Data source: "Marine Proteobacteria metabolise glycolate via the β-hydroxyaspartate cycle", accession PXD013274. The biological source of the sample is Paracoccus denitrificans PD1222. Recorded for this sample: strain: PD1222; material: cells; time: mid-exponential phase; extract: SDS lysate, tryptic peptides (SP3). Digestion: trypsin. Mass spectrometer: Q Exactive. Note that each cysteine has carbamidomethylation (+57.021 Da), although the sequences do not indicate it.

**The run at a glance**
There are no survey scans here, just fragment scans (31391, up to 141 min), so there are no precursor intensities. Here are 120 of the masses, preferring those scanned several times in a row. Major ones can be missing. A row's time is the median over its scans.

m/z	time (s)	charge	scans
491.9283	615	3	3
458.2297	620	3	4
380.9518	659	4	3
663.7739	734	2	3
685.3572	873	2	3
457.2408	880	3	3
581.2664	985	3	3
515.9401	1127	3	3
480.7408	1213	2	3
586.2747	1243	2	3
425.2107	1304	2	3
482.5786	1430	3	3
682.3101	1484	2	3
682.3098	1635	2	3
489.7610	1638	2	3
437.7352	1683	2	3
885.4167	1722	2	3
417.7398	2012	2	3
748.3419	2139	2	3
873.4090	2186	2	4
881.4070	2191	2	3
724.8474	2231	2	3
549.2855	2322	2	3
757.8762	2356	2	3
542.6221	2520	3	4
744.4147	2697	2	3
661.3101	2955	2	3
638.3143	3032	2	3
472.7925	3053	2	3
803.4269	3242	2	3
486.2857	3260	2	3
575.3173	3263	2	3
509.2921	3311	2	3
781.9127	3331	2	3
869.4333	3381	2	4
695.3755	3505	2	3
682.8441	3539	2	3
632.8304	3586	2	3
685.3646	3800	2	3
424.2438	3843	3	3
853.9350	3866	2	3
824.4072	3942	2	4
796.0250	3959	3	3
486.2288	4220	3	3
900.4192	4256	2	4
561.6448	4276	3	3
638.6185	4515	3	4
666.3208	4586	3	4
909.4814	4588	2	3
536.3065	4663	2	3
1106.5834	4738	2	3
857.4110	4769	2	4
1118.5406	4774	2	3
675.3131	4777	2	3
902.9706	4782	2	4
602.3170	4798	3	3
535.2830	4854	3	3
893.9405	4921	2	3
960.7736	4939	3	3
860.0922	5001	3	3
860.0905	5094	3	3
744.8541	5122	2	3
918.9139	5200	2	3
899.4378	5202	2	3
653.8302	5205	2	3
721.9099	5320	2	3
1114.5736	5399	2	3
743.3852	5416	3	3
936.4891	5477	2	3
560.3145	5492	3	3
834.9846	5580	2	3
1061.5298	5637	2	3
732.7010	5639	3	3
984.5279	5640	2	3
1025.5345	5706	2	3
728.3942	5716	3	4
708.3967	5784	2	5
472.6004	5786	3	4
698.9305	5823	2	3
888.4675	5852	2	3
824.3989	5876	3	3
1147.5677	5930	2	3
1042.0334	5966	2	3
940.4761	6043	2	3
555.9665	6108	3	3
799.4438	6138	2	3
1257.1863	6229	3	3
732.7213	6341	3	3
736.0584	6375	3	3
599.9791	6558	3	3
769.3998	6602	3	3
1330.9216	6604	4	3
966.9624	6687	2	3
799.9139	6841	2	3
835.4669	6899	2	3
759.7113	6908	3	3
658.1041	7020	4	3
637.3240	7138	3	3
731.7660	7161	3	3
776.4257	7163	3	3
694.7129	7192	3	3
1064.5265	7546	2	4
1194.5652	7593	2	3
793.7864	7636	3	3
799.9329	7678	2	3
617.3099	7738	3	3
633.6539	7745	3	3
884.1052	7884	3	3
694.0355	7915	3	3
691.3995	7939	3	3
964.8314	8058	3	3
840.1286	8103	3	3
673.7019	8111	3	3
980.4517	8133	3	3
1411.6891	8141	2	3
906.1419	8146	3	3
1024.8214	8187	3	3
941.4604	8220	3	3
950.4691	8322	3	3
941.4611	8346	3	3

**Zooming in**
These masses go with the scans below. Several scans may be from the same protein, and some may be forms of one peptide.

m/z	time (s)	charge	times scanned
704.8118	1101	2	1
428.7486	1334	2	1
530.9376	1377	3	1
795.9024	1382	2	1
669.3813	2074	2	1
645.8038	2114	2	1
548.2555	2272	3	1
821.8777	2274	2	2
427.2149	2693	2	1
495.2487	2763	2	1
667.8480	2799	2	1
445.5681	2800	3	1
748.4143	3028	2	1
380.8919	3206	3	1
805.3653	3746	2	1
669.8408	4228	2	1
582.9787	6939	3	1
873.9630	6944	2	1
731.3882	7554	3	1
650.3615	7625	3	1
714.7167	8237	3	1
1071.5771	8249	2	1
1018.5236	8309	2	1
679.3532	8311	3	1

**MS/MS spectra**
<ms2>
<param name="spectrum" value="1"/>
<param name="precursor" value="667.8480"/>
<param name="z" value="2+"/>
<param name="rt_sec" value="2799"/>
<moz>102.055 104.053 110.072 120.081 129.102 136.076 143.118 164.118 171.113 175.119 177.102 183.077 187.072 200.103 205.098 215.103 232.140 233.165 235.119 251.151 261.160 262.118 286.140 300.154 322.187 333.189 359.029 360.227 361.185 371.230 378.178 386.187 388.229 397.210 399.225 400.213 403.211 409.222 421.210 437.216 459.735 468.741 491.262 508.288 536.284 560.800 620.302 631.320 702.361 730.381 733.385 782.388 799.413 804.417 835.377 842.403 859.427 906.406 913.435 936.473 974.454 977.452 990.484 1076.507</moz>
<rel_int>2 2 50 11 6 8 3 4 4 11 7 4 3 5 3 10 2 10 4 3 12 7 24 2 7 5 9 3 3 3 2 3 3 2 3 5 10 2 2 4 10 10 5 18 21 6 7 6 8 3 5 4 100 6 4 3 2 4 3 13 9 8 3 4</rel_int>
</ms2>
Peptide matches: {"VDALHPGLEPMR": "very strong, 99%"}
From: Deoxyguanosinetriphosphate triphosphohydrolase-like protein (Pden_0927, A1B0J4)
Peak labels: y7 at 799.413, H immonium at 110.072, b3 at 286.140, b5 at 536.284, a5 at 508.288, y8 at 936.473, y1 at 175.119, y3 at 403.211, y8(2+) at 468.741, b2 at 215.103, y8-18(2+) at 459.735, y6 at 702.361, internal-ALH at 322.187, y10(2+) at 560.800, y7(2+) at 400.213, internal-GL at 171.113, internal-HP at 235.119, internal-DALH at 437.216, y7-17 at 782.388, b4 at 399.225, internal-LH at 251.151, y3-17 at 386.187, a4 at 371.230, internal-GL-28 at 143.118, internal-DA at 187.072, internal-PGLE at 397.210, internal-DAL at 300.154, E immonium at 102.055, M immonium at 104.053
Another precursor seems to contribute: LFVAANNM[Oxidation]VGER, 2+, precursor 668.84. Ions: b2 at 261.160, b3 at 360.227, y3 at 361.185, y7 at 835.377, y8 at 906.406, y9 at 977.452

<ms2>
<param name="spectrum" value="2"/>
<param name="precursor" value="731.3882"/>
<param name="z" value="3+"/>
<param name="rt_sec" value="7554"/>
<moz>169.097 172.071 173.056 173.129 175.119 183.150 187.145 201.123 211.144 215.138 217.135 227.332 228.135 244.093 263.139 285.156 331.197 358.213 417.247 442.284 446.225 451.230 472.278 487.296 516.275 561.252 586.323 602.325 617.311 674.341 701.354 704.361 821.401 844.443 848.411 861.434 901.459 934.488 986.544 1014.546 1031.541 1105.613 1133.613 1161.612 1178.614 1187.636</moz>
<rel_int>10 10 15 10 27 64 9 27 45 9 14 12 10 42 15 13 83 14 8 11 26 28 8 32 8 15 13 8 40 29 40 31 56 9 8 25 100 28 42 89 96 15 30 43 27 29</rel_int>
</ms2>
Peptide matches: {"RVTEMLNGLFPLFLDDPSK": "very strong, 99%"}
From: Deoxyguanosinetriphosphate triphosphohydrolase-like protein (Pden_0927, A1B0J4)
Peak labels: b8 at 901.459, y9 at 1031.541, b9 at 1014.546, y3 at 331.197, internal-PL-28 at 183.150, y7 at 821.401, internal-PL at 211.144, b10 at 1161.612, a9 at 986.544, internal-PLFLDD at 701.354, b5 at 617.311, a10 at 1133.613, y6 at 674.341, y8 at 934.488, b8(2+) at 451.230, internal-VT at 201.123, y10 at 1178.614, y4 at 446.225, y5 at 561.252, internal-LFP at 358.213, internal-PLFLD at 586.323, internal-LNG at 285.156, internal-LN at 228.135, internal-VT-28 at 173.129, internal-NG at 172.071, b7 at 844.443, y9(2+) at 516.275

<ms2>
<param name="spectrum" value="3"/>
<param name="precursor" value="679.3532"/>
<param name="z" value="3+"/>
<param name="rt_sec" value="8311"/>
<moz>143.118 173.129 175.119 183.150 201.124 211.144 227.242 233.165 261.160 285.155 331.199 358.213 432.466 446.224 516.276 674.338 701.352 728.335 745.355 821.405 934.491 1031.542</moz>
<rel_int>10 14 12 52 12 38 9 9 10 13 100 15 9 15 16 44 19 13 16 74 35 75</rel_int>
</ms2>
Against scan 2, this peptide measures about 156.11 Da lighter. Shared peaks include scan 2's y3, y4, y6, y7, y8, y9 and y9(2+). Moved by the same mass: scan 2's b8 to 745.355 (b7 here).
Peptide matches: {"VTEMLNGLFPLFLDDPSK": "strong, 90%"}
From: Deoxyguanosinetriphosphate triphosphohydrolase-like protein (Pden_0927, A1B0J4)
Peak labels: y3 at 331.199, y9 at 1031.542, y7 at 821.405, internal-PL-28 at 183.150, y6 at 674.338, internal-PL at 211.144, y8 at 934.491, internal-PLFLDD at 701.352, b7 at 745.355, y9(2+) at 516.276, internal-LFP at 358.213, y4 at 446.224, a2 at 173.129, b7-17 at 728.335, internal-LNG at 285.155, b2 at 201.124, internal-LF at 261.160, internal-LF-28 at 233.165

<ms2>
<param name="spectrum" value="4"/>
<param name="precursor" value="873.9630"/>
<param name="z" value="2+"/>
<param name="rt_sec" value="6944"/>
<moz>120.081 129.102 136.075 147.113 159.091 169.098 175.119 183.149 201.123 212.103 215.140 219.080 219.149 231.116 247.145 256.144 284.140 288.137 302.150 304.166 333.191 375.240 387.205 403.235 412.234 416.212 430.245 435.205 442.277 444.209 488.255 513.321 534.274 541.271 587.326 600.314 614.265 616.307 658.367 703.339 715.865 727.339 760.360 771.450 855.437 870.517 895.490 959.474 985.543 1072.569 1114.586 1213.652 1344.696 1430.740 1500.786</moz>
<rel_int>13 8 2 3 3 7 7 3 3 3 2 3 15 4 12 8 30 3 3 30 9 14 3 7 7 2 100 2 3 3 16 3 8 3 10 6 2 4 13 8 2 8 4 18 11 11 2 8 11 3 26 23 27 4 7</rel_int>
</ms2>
Peptide matches: {"VFGVMVEDVIAVAQNR": "very strong, 99%"}
From: Deoxyguanosinetriphosphate triphosphohydrolase-like protein (Pden_0927, A1B0J4)
Peak labels: b3 at 304.166, y12 at 1344.696, y10 at 1114.586, y11 at 1213.652, y7 at 771.450, y4 at 488.255, a2 at 219.149, a4 at 375.240, y6 at 658.367, F immonium at 120.081, b2 at 247.145, y9 at 985.543, y8 at 870.517, y5 at 587.326, b5 at 534.274, b4 at 403.235, y14 at 1500.786, y1 at 175.119, internal-VM at 231.116, internal-GVM at 288.137, internal-GVMV at 387.205, internal-FGVM at 435.205

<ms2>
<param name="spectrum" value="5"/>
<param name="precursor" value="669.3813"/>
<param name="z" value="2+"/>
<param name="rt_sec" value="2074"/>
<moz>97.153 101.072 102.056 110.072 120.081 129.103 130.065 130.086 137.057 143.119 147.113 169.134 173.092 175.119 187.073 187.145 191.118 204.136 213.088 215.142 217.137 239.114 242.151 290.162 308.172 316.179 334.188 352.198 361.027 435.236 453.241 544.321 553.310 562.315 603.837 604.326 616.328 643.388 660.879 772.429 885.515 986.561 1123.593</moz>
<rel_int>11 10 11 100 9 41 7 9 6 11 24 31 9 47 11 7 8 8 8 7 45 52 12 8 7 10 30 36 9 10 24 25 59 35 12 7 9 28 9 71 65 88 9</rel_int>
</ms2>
Peptide matches: {"LTHTIEVAQVAR": "very strong, 99%"}
From: Deoxyguanosinetriphosphate triphosphohydrolase-like protein (Pden_0927, A1B0J4)
Peak labels: H immonium at 110.072, y9 at 986.561, y7 at 772.429, y8 at 885.515, y10-18(2+) at 553.310, internal-TH at 239.114, y1 at 175.119, b3 at 352.198, y10(2+) at 562.315, b3-18 at 334.188, y6 at 643.388, y5 at 544.321, b4 at 453.241, y11-18(2+) at 603.837, E immonium at 102.056, b4-18 at 435.236, Q immonium at 101.072, y11-17(2+) at 604.326, b2 at 215.142, a2 at 187.145

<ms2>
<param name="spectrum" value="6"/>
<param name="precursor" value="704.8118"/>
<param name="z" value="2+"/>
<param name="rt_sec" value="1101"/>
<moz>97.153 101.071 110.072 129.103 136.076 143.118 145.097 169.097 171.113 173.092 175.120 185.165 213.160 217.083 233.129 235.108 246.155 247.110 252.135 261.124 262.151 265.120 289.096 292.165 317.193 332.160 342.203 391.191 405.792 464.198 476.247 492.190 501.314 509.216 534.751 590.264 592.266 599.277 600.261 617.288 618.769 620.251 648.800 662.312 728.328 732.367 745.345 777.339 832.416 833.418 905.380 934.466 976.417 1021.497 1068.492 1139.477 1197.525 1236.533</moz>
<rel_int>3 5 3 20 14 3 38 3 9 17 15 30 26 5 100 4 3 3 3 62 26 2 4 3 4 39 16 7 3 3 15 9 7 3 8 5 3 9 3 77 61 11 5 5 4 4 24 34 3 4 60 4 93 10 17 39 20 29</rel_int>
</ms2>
Peptide matches: {"TAPYACQPEESR": "very strong, 99%"}
From: Deoxyguanosinetriphosphate triphosphohydrolase-like protein (Pden_0927, A1B0J4)
Peak labels: internal-PY-28 at 233.129, y8 at 976.417, y5 at 617.288, internal-PY at 261.124, y10(2+) at 618.769, y7 at 905.380, internal-APY at 332.160, y9 at 1139.477, a2 at 145.097, y10 at 1236.533, y2 at 262.151, y6 at 745.345, b2 at 173.092, y1 at 175.120, Y immonium at 136.076, internal-PYACQ at 620.251, internal-PYAC at 492.190, y5-18 at 599.277, y3 at 391.191, Q immonium at 101.071, internal-ES at 217.083, internal-CQ at 289.096, y6-17 at 728.328, internal-YA at 235.108, y5-17 at 600.261, internal-AP at 169.097, b3-18 at 252.135

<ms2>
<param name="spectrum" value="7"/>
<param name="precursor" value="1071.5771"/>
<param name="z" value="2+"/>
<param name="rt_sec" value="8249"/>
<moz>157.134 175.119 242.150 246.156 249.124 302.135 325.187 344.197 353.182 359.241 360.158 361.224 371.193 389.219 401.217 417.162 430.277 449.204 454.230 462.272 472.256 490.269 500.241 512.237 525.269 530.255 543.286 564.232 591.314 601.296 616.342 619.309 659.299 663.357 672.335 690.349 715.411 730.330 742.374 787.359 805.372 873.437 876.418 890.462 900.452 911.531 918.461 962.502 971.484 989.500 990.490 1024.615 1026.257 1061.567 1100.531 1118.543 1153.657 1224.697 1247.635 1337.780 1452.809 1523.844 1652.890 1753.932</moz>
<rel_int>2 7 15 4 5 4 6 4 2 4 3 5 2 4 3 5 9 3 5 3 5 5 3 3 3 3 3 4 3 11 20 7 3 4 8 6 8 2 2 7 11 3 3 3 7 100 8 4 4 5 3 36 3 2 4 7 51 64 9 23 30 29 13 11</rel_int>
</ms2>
Peptide matches: {"AGLFTEADLAELPVVGEALAR": "very strong, 99%"}
From: Deoxyguanosinetriphosphate triphosphohydrolase-like protein (Pden_0927, A1B0J4)
Peak labels: y9 at 911.531, y12 at 1224.697, y11 at 1153.657, y10 at 1024.615, y14 at 1452.809, y15 at 1523.844, y13 at 1337.780, y6 at 616.342, b3 at 242.150, y16 at 1652.890, b8 at 805.372, y17 at 1753.932, b6-18 at 601.296, y4 at 430.277, b9 at 918.461, y7 at 715.411, b7-18 at 672.335, b9-18 at 900.452, y1 at 175.119, b8-18 at 787.359, b11 at 1118.543, b6 at 619.309, b7 at 690.349, b5-18 at 472.256, a4 at 361.224, b5 at 490.269, b10 at 989.500, internal-FT at 249.124, internal-TEAD at 417.162, b10-18 at 971.484, y2 at 246.156, b4 at 389.219, internal-TEA at 302.135, b11-18 at 1100.531, y3 at 359.241, a5 at 462.272, a6 at 591.314, internal-FTEA at 449.204, a9 at 890.462, internal-ADLA at 371.193

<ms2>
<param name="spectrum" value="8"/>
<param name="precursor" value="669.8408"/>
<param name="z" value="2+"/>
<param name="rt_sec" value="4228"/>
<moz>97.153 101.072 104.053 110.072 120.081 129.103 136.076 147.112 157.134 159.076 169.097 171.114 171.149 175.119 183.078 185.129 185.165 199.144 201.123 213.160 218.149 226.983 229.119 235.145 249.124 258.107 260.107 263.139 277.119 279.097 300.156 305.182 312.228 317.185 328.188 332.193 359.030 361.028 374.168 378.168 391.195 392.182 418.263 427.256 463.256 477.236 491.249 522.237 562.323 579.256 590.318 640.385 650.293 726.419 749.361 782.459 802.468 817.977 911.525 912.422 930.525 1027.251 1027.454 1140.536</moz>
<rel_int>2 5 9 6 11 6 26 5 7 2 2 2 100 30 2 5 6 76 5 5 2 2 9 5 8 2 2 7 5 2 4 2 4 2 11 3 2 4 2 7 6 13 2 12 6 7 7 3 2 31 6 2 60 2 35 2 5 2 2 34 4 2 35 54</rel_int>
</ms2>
Peptide matches: {"VVLDYVAGMTDR": "very strong, 99%"}
From: Deoxyguanosinetriphosphate triphosphohydrolase-like protein (Pden_0927, A1B0J4)
Peak labels: a2 at 171.149, b2 at 199.144, y6 at 650.293, y10 at 1140.536, y7 at 749.361, y9 at 1027.454, y8 at 912.422, y5 at 579.256, y1 at 175.119, Y immonium at 136.076, internal-LDY at 392.182, b4 at 427.256, internal-VLD at 328.188, M immonium at 104.053, internal-LD at 229.119, internal-DYV at 378.168, internal-VLDY at 491.249, internal-YV at 263.139, y3 at 391.195, internal-VL-28 at 185.165, b5 at 590.318, internal-VL at 213.160, internal-YV-28 at 235.145, internal-LD-28 at 201.123, b3 at 312.228, y4 at 522.237, internal-DY at 279.097, internal-VA at 171.114, a5 at 562.323, internal-AGM at 260.107, y3-17 at 374.168

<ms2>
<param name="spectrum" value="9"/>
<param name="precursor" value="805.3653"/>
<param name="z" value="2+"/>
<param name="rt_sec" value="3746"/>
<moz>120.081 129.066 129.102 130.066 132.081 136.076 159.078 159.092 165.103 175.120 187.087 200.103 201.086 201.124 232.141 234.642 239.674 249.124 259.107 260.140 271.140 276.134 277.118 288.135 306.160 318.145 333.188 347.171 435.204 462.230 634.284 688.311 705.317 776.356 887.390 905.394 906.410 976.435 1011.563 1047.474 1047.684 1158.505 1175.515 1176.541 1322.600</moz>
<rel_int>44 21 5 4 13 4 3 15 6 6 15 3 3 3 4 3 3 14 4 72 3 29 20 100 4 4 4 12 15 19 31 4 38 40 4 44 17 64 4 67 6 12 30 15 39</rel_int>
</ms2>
Peptide matches: {"TWFQAAEAAGDETGR": "very strong, 99%"}
From: Deoxyguanosinetriphosphate triphosphohydrolase-like protein (Pden_0927, A1B0J4)
Peak labels: b2 at 288.135, a2 at 260.140, y11 at 1047.474, F immonium at 120.081, y9 at 905.394, y8 at 776.356, y13 at 1322.600, y7 at 705.317, y6 at 634.284, y12 at 1175.515, internal-FQ at 276.134, internal-AG at 129.066, y4 at 462.230, W immonium at 159.092, b3 at 435.204, internal-FQA at 347.171, y12-17 at 1158.505, y1 at 175.120, y3 at 333.188, y2 at 232.141, b6-17 at 688.311, internal-QA at 200.103, internal-QAA at 271.140, internal-TG at 159.078, internal-AE at 201.086

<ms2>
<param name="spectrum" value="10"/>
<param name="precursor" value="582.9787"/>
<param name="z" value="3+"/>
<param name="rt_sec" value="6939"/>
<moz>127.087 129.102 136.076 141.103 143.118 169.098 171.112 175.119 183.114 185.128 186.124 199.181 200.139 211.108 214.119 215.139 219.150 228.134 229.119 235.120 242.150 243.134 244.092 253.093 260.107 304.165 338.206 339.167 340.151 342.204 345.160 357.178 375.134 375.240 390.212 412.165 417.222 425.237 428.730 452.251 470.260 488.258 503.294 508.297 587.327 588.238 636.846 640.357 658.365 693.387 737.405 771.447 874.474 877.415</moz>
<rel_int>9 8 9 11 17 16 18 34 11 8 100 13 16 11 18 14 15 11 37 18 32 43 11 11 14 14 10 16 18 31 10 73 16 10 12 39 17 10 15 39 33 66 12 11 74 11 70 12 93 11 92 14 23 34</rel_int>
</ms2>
The same neutral mass as scan 4, at another charge and at about the same time. Shared peaks include scan 4's b3, y1, y4, y5, y6 and y7.
Peptide matches: {"VFGVMVEDVIAVAQNR": "very strong, 99%"}
From: Deoxyguanosinetriphosphate triphosphohydrolase-like protein (Pden_0927, A1B0J4)
Peak labels: y6 at 658.365, y5 at 587.327, y4 at 488.258, b8 at 877.415, y1 at 175.119, internal-AVA at 242.150, y3 at 417.222, a2 at 219.150, b3 at 304.165, y7 at 771.447
Another precursor seems to contribute: NVMQDLELLGLLDHPHISAGR, 4+, precursor 582.81. Ions: b2 at 214.119, b3 at 345.160, y4 at 390.212, y5 at 503.294, y6 at 640.357, y7 at 737.405

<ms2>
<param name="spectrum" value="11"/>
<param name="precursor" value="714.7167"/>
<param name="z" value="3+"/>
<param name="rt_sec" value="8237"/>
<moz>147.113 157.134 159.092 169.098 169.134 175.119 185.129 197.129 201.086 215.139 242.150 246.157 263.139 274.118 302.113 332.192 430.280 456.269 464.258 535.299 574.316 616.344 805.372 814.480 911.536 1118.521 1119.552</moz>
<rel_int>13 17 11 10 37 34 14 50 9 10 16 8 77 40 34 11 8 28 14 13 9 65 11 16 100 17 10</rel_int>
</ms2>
The same neutral mass as scan 7, at another charge and at about the same time. Recurring here: that scan's b3, b8, b11, y1, y2, y4, y6 and y9.
Peptide matches: {"AGLFTEADLAELPVVGEALAR": "strong, 90%"}
From: Deoxyguanosinetriphosphate triphosphohydrolase-like protein (Pden_0927, A1B0J4)
Peak labels: y9 at 911.536, y6 at 616.344, internal-PV at 197.129, internal-PV-28 at 169.134, y1 at 175.119, y9(2+) at 456.269, internal-LA-28 at 157.134, b11 at 1118.521, y8 at 814.480, b3 at 242.150, internal-LA at 185.129, b8 at 805.372, internal-EA at 201.086, y4 at 430.280, y2 at 246.157

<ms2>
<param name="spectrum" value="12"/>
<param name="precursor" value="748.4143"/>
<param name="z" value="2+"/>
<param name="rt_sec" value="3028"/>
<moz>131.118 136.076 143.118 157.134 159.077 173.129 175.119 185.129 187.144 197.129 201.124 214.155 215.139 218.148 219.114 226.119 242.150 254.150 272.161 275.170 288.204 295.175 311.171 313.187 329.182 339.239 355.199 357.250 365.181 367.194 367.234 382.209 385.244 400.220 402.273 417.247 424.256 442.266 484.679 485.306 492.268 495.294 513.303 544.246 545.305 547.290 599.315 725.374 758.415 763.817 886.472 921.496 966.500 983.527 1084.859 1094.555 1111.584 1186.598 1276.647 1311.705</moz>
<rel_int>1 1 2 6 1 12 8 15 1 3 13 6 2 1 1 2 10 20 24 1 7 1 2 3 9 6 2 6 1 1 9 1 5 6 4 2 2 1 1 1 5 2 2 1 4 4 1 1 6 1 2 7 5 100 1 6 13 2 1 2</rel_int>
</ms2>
Peptide matches: {"LASLQPQNVQEIR": "very strong, 99%"}
From: Deoxyguanosinetriphosphate triphosphohydrolase-like protein (Pden_0927, A1B0J4)
Peak labels: y8 at 983.527, b3 at 272.161, b3-18 at 254.150, b2 at 185.129, internal-SL at 201.124, y9 at 1111.584, internal-SL-28 at 173.129, internal-LQ at 242.150, b4-18 at 367.234, internal-SLQ at 329.182, y1 at 175.119, y2 at 288.204, internal-LQ-28 at 214.155, a2 at 157.134, y9-17 at 1094.555, y6 at 758.415, a4 at 357.250, y3-17 at 400.220, b4 at 385.244, y8(2+) at 492.268, y8-17 at 966.500, y4 at 545.305, y9-18(2+) at 547.290, y3 at 417.247, b5 at 513.303, b5-18 at 495.294, internal-SLQ-18 at 311.171, internal-QP at 226.119, y7 at 886.472, y11 at 1311.705, a5 at 485.306, internal-AS at 159.077

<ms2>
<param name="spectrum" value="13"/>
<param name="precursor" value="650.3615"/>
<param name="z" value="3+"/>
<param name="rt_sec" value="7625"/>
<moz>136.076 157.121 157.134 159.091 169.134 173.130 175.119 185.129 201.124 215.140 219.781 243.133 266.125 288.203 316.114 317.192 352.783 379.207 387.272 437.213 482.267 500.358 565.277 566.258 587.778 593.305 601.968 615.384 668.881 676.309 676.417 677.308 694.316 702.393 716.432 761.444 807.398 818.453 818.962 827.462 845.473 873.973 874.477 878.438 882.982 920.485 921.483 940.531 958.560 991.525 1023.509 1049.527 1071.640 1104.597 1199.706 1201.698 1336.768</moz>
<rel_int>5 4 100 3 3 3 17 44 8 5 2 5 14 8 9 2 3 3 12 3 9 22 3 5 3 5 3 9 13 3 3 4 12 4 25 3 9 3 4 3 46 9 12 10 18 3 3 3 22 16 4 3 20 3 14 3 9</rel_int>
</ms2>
Peptide matches: {"ALEDAIHQLIETDLVLR": "very strong, 99%"}
From: DNA-directed DNA polymerase (Pden_2767, A1B5Q7)
Peak labels: a2 at 157.134, y7 at 845.473, b2 at 185.129, y6 at 716.432, y4 at 500.358, y8 at 958.560, y9 at 1071.640, y15(2+) at 882.982, y1 at 175.119, b9 at 991.525, internal-HQ at 266.125, y10 at 1199.706, y11(2+) at 668.881, y15-17(2+) at 874.477, y3 at 387.272, b8 at 878.438, y5 at 615.384, y11 at 1336.768, y15-18(2+) at 873.973, internal-EDA at 316.114, y2 at 288.203, internal-LE at 243.133, internal-LE-28 at 215.140, b10 at 1104.597, y7-18 at 827.462, internal-DAIH at 437.213, y14(2+) at 818.453, internal-IHQ at 379.207

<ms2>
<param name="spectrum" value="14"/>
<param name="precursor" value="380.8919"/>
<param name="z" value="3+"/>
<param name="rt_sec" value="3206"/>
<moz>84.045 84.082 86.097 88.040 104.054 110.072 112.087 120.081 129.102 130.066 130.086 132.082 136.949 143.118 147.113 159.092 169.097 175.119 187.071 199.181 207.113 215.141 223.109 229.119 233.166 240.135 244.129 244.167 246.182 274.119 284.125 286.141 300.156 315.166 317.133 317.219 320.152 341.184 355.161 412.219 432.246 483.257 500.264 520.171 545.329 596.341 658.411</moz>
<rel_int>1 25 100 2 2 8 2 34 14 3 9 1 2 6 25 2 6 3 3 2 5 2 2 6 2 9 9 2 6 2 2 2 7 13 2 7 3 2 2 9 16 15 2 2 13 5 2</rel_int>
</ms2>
Peptide matches: {"KDPAALLDAVK": "very strong, 99%"}
From: DNA-directed DNA polymerase (Pden_2767, A1B5Q7)
Peak labels: L/I immonium at 86.097, K-17 immonium at 84.082, y1 at 147.113, y4 at 432.246, b5 at 483.257, y1-18 at 129.102, y5 at 545.329, b2 at 244.129, y1-17 at 130.086, b4 at 412.219, internal-PAA at 240.135, y3 at 317.219, internal-LDA at 300.156, y2 at 246.182, internal-PA at 169.097, internal-LD at 229.119, b6 at 596.341, internal-DA at 187.071, b3 at 341.184, internal-DPAA at 355.161, y6 at 658.411, internal-DAV at 286.141, D immonium at 88.040, internal-DPA at 284.125

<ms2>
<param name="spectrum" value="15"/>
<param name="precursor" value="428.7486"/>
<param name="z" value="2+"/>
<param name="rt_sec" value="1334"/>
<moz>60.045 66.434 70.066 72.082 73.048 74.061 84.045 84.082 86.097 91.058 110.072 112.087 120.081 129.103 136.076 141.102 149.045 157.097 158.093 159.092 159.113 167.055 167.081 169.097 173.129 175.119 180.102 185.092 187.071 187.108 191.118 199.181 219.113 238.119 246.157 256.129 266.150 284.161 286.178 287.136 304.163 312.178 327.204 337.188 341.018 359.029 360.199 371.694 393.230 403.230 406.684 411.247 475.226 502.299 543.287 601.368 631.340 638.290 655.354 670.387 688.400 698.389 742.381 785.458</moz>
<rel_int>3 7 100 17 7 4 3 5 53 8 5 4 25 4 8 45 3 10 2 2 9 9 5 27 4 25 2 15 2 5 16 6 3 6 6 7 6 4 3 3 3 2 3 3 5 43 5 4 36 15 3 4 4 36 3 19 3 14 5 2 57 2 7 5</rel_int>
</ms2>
Peptide matches: {"APSVVVER": "very strong, 99%"}
From: Deoxyguanosinetriphosphate triphosphohydrolase-like protein (Pden_0927, A1B0J4)
Peak labels: P immonium at 70.066, y6 at 688.400, a2 at 141.102, y7(2+) at 393.230, y4 at 502.299, b2 at 169.097, y1 at 175.119, y5 at 601.368, V immonium at 72.082, y3 at 403.230, internal-PS at 185.092, internal-PS-28 at 157.097, internal-SV-28 at 159.113, b3 at 256.129, internal-PSV-18 at 266.150, b3-18 at 238.119, internal-PS-18 at 167.081, internal-SV at 187.108, y7 at 785.458, internal-PSV at 284.161, R-17 immonium at 112.087, y2 at 304.163, S immonium at 60.045, E-18 immonium at 84.045, internal-SVV at 286.178, y2-17 at 287.136, b4-18 at 337.188, y6-18 at 670.387, y1-17 at 158.093

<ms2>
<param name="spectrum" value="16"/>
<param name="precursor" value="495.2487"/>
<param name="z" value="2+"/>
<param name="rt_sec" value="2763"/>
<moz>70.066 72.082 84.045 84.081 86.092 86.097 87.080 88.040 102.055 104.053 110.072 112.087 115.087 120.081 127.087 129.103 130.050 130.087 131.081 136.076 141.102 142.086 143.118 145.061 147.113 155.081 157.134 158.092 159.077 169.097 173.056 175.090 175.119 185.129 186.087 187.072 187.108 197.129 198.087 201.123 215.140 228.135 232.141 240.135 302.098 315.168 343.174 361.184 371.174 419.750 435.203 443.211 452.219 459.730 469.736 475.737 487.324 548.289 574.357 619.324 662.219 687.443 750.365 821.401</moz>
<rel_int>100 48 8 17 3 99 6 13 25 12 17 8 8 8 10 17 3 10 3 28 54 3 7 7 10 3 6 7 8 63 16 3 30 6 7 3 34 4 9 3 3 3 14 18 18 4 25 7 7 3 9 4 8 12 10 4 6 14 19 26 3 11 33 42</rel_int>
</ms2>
Peptide matches: {"APAMALMER": "very strong, 99%"}
From: DNA-directed DNA polymerase (Pden_2767, A1B5Q7)
Peak labels: P immonium at 70.066, L/I immonium at 86.097, b2 at 169.097, a2 at 141.102, y7 at 821.401, y6 at 750.365, y1 at 175.119, y5 at 619.324, E immonium at 102.055, b3 at 240.135, y4 at 548.289, y8(2+) at 459.730, M immonium at 104.053, y3 at 435.203, R-17 immonium at 112.087, E-18 immonium at 84.045, b4 at 371.174, y1-17 at 158.092, internal-AL-28 at 157.134, internal-AL at 185.129
Another precursor seems to contribute: DGEISGGLLK, 2+, precursor 494.77. Ions: y1 at 147.113, b2 at 173.056, b3 at 302.098, y5 at 487.324, y6 at 574.357, y7 at 687.443

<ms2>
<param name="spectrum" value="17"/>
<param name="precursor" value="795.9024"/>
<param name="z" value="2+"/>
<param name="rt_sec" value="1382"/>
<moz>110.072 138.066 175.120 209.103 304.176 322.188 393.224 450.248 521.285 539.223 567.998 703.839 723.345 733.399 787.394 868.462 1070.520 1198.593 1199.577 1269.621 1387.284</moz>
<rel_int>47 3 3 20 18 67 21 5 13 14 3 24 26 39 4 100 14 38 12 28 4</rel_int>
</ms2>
Peptide matches: {"ALHAGASDPGGPGAGLSR": "strong, 90%"}
From: DNA-directed DNA polymerase (Pden_2767, A1B5Q7)
Peak labels: y10 at 868.462, b3 at 322.188, H immonium at 110.072, y14 at 1198.593, y15 at 1269.621, b8 at 723.345, y16(2+) at 703.839, b4 at 393.224, internal-HA at 209.103, b3-18 at 304.176, y12 at 1070.520, b6 at 521.285, b5 at 450.248, p-17(2+) at 787.394, y1 at 175.120

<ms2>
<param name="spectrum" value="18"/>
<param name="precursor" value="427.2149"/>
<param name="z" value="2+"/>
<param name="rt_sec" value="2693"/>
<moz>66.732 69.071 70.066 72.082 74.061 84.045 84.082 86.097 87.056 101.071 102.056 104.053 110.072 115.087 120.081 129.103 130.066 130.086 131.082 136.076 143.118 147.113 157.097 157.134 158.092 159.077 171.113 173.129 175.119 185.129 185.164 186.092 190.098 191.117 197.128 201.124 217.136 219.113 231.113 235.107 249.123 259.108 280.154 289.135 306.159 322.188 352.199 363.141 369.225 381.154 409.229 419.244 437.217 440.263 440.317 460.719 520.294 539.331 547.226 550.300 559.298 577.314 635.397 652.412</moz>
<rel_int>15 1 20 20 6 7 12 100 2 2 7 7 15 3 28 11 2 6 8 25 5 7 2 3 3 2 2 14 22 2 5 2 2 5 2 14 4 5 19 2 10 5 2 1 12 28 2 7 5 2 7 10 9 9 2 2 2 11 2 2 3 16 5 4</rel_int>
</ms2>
Peptide matches: {"EFGTLMR": "strong, 95%"}
From: DNA-directed DNA polymerase (Pden_2767, A1B5Q7)
Peak labels: L/I immonium at 86.097, F immonium at 120.081, y1 at 175.119, y5 at 577.314, y2 at 306.159, a2 at 249.123, y3 at 419.244, a1 at 102.056, M immonium at 104.053, E-18 immonium at 84.045, T immonium at 74.061, b2-18 at 259.108, y1-17 at 158.092, y5-18 at 559.298, y5-18(2+) at 280.154, y4 at 520.294, y2-17 at 289.135
Another precursor seems to contribute: SLIVAPPR, 2+, precursor 426.77. Ions: b2 at 201.124, y3 at 369.225, y4 at 440.263, y5 at 539.331, y6 at 652.412

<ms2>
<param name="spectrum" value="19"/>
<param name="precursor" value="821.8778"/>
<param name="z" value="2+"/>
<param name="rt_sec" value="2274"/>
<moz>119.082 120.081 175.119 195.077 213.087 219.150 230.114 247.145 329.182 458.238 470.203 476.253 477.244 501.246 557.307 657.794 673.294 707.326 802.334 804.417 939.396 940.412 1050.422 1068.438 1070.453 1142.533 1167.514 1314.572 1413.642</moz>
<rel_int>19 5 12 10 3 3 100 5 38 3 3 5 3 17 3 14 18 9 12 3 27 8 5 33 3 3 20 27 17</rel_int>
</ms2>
Peptide matches: {"TQVFVEHEGDYYR": "very strong, 99%"}
From: Deoxyguanosinetriphosphate triphosphohydrolase-like protein (Pden_0927, A1B0J4)
Peak labels: b2 at 230.114, b3 at 329.182, y8 at 1068.438, y10 at 1314.572, y7 at 939.396, y9 at 1167.514, y5 at 673.294, y11 at 1413.642, y3 at 501.246, y10(2+) at 657.794, y6 at 802.334, y1 at 175.119, y11(2+) at 707.326, internal-VF at 247.145, F immonium at 120.081, b4 at 476.253, y8-18 at 1050.422, b4-18 at 458.238, internal-VF-28 at 219.150, b5-18 at 557.307, b2-17 at 213.087, y7(2+) at 470.203

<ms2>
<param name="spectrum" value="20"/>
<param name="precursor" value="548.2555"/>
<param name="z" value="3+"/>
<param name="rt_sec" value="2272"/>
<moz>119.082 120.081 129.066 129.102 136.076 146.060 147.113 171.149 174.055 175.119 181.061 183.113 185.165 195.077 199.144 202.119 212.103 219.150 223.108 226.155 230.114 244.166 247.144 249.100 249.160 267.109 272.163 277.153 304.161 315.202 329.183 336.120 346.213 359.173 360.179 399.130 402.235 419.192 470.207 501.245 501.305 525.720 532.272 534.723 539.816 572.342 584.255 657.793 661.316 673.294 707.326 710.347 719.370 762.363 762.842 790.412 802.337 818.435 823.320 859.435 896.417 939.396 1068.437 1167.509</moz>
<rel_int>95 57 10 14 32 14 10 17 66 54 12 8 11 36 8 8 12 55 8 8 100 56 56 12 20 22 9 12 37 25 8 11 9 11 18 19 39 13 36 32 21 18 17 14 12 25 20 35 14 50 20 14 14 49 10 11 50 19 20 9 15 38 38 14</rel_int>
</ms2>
The same neutral mass as scan 19, in a different charge state and at about the same time. The peaks in common include scan 19's y3, y5, y6, y7, y8, y9, y10(2+) and y11(2+).
Peptide matches: {"TQVFVEHEGDYYR": "very strong, 99%"}
From: Deoxyguanosinetriphosphate triphosphohydrolase-like protein (Pden_0927, A1B0J4)
Peak labels: b2 at 230.114, F immonium at 120.081, internal-VF at 247.144, internal-VF-28 at 219.150, y1 at 175.119, y5 at 673.294, y6 at 802.337, y8 at 1068.437, y7 at 939.396, y10(2+) at 657.793, y3 at 501.245, Y immonium at 136.076, internal-EH at 267.109, y11(2+) at 707.326, y9(2+) at 584.255, y8-18(2+) at 525.720, y9 at 1167.509, y8(2+) at 534.723, internal-EH-18 at 249.100, b2-18 at 212.103, internal-GDY at 336.120, y12-17(2+) at 762.842, internal-VFV at 346.213, a2 at 202.119, b3 at 329.183

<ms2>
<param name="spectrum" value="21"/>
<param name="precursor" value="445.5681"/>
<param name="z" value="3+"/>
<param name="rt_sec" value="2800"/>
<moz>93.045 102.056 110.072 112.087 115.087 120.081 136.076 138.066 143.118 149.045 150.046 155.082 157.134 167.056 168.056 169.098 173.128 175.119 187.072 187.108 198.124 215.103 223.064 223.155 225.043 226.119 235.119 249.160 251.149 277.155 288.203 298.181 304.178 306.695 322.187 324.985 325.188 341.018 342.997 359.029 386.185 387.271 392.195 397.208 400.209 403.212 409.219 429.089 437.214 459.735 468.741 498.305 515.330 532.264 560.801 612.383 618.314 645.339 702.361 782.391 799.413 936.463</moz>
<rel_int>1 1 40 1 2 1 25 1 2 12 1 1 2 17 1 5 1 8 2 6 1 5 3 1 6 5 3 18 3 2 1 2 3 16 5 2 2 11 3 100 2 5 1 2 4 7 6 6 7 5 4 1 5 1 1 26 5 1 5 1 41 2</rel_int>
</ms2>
The same neutral mass as scan 1, in a different charge state and at about the same time. The peaks in common include scan 1's b2, y1, y3, y6, y7, y7(2+), y8(2+) and y10(2+).
Peptide matches: {"VDALHPGLEPMR": "very strong, 99%"}
From: Deoxyguanosinetriphosphate triphosphohydrolase-like protein (Pden_0927, A1B0J4)
Peak labels: y7 at 799.413, H immonium at 110.072, y1 at 175.119, y3 at 403.212, internal-DALH at 437.214, a2 at 187.108, internal-ALH at 322.187, b2 at 215.103, y6 at 702.361, y11(2+) at 618.314, y8-18(2+) at 459.735, y8(2+) at 468.741, y7(2+) at 400.209, y3-17 at 386.185, internal-PGLE at 397.208, y10(2+) at 560.801, R-17 immonium at 112.087, y7-17 at 782.391, E immonium at 102.056, y5 at 645.339

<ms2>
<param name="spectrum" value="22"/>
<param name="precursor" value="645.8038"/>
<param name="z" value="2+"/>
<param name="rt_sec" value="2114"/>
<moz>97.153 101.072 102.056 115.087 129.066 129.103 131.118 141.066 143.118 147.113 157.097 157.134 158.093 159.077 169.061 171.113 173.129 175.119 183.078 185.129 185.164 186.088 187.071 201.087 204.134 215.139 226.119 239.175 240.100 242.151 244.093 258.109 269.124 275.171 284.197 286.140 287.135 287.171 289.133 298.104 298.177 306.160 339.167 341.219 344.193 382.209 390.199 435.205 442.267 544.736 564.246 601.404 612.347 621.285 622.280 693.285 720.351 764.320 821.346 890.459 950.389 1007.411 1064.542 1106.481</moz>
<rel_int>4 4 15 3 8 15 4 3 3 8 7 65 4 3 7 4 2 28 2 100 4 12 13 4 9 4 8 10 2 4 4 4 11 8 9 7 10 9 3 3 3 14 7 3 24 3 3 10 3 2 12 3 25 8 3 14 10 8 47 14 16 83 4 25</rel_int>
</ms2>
Peptide matches: {"ALVGEGAEEEMR": "very strong, 99%"}
From: DNA-directed DNA polymerase (Pden_2767, A1B5Q7)
Peak labels: b2 at 185.129, y9 at 1007.411, a2 at 157.134, y7 at 821.346, y1 at 175.119, y10 at 1106.481, y8 at 950.389, E immonium at 102.056, internal-VG-28 at 129.103, y2 at 306.160, y5 at 693.285, internal-GE at 187.071, y4 at 564.246, y3 at 435.205, b3 at 284.197, internal-GA at 129.066, y6 at 764.320, internal-GE-18 at 169.061, internal-VG at 157.097, internal-VGE at 286.140, internal-GEG at 244.093, internal-GA-28 at 101.072, y1-17 at 158.093, internal-AE at 201.087, internal-EGA at 258.109, internal-GE-28 at 159.077, y2-17 at 289.133, b4 at 341.219, internal-AE-18 at 183.078, internal-EGA-18 at 240.100, y10-18(2+) at 544.736

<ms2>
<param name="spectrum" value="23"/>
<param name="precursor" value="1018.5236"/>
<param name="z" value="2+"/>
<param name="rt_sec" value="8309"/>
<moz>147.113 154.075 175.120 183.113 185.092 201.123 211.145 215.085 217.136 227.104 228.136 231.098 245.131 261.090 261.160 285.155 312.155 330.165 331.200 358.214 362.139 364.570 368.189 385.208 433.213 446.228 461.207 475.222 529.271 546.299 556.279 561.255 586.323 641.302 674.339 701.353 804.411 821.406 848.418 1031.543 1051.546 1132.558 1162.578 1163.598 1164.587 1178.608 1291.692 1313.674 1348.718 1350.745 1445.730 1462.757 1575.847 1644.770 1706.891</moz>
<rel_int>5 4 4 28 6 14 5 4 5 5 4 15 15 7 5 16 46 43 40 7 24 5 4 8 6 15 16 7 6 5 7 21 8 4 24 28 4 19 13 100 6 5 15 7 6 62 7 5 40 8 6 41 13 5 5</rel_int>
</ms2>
The same neutral mass as scan 3, at another charge and at about the same time. The peaks in common include that scan's b2, y3, y4, y6, y7 and y9.
Peptide matches: {"VTEMLNGLFPLFLDDPSK": "very strong, 99%"}
From: Deoxyguanosinetriphosphate triphosphohydrolase-like protein (Pden_0927, A1B0J4)
Peak labels: y9 at 1031.543, y10 at 1178.608, b3-18 at 312.155, b3 at 330.165, y13 at 1462.757, y12 at 1348.718, y3 at 331.200, internal-PLFLDD at 701.353, b2-18 at 183.113, internal-TEM at 362.139, y6 at 674.339, y5 at 561.255, y7 at 821.406, b4 at 461.207, internal-LNG at 285.155, y4 at 446.228, internal-TE at 231.098, internal-ML at 245.131, b2 at 201.123, y14 at 1575.847, internal-PLFLD at 586.323, internal-TEML at 475.222, y11 at 1291.692, internal-EM at 261.090, internal-LFP at 358.214, b5-18 at 556.279, internal-PS at 185.092, a4 at 433.213, y13-17 at 1445.730, internal-ML-28 at 217.136, internal-PL at 211.145, internal-LF at 261.160, y15 at 1706.891, y1 at 147.113, internal-LN at 228.136

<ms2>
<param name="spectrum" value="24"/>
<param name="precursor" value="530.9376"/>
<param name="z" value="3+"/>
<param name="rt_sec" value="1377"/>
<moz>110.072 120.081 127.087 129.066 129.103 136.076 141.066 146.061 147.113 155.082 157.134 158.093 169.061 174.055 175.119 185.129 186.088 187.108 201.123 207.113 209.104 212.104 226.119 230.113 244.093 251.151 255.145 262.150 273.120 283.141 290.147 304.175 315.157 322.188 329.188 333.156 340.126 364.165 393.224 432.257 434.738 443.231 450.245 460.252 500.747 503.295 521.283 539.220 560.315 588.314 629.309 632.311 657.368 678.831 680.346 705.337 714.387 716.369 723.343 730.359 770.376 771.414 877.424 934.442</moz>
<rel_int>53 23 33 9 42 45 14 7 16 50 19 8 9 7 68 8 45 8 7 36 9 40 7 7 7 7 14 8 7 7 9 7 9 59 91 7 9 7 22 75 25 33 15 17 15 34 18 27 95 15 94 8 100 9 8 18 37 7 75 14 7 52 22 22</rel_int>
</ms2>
Same neutral mass as scan 17, in a different charge state and at about the same time. The peaks in common include scan 17's b3, b4, b5, b6, b8 and y1.
Peptide matches: {"ALHAGASDPGGPGAGLSR": "very strong, 99%"}
From: DNA-directed DNA polymerase (Pden_2767, A1B5Q7)
Peak labels: y7 at 657.368, y6 at 560.315, y7(2+) at 329.188, y4 at 432.257, b8 at 723.343, y1 at 175.119, b3 at 322.188, H immonium at 110.072, y9 at 771.414, internal-PG at 155.082, internal-GAG at 186.088, internal-PGG at 212.104, y8 at 714.387, y5 at 503.295, internal-PG-28 at 127.087, y10(2+) at 434.738, b11 at 934.442, b4 at 393.224, b10 at 877.424, a2 at 157.134, b6 at 521.283, b8-18 at 705.337, b5 at 450.245, internal-HA at 209.104, internal-AG at 129.066, y2 at 262.150, b2 at 185.129, y1-17 at 158.093, internal-PGA at 226.119, internal-GPGA at 283.141, b3-18 at 304.175, internal-LS at 201.123, internal-LH at 251.151

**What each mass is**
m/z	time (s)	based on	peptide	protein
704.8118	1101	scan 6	TAPYACQPEESR	Pden_0927
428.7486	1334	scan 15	APSVVVER	Pden_0927
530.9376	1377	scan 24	ALHAGASDPGGPGAGLSR	DNA-directed DNA polymerase (A1B5Q7)
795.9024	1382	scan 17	ALHAGASDPGGPGAGLSR	DNA-directed DNA polymerase (A1B5Q7)
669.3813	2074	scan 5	LTHTIEVAQVAR	Pden_0927
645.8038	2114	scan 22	ALVGEGAEEEMR	DNA-directed DNA polymerase (A1B5Q7)
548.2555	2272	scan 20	TQVFVEHEGDYYR	Pden_0927
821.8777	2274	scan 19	TQVFVEHEGDYYR	Pden_0927
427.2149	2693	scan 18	EFGTLMR	DNA-directed DNA polymerase (A1B5Q7)
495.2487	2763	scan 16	APAMALMER	DNA-directed DNA polymerase (A1B5Q7)
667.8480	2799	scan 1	VDALHPGLEPMR	Pden_0927
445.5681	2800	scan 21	VDALHPGLEPMR	Pden_0927
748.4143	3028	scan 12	LASLQPQNVQEIR	Pden_0927
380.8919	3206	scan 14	KDPAALLDAVK	DNA-directed DNA polymerase (A1B5Q7)
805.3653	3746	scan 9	TWFQAAEAAGDETGR	Pden_0927
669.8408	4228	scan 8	VVLDYVAGMTDR	Pden_0927
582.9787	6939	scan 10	VFGVMVEDVIAVAQNR	Pden_0927
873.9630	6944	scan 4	VFGVMVEDVIAVAQNR	Pden_0927
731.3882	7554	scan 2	RVTEMLNGLFPLFLDDPSK	Pden_0927
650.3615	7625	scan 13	ALEDAIHQLIETDLVLR	DNA-directed DNA polymerase (A1B5Q7)
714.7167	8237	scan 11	AGLFTEADLAELPVVGEALAR	Pden_0927
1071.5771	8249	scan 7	AGLFTEADLAELPVVGEALAR	Pden_0927
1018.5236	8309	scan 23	VTEMLNGLFPLFLDDPSK	Pden_0927
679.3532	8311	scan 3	VTEMLNGLFPLFLDDPSK	Pden_0927

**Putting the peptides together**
- Scans 1, 2, 3, 4, 5, 6, 7, 8, 9, 10, 11, 12, 15, 19, 20, 21 and 23: 12 peptides of Deoxyguanosinetriphosphate triphosphohydrolase-like protein (Pden_0927, A1B0J4). These scans cover residues 2-13, 48-60, 63-74, 208-240, 249-277, 308-315, 317-335, 339-353 and 356-367 of its 378 residues.
- Scans 13, 14, 16, 17, 18, 22 and 24: 6 peptides of DNA-directed DNA polymerase (Pden_2767, A1B5Q7). These scans cover residues 42-53, 64-74, 231-237, 259-276, 300-316 and 321-329 of its 342 residues.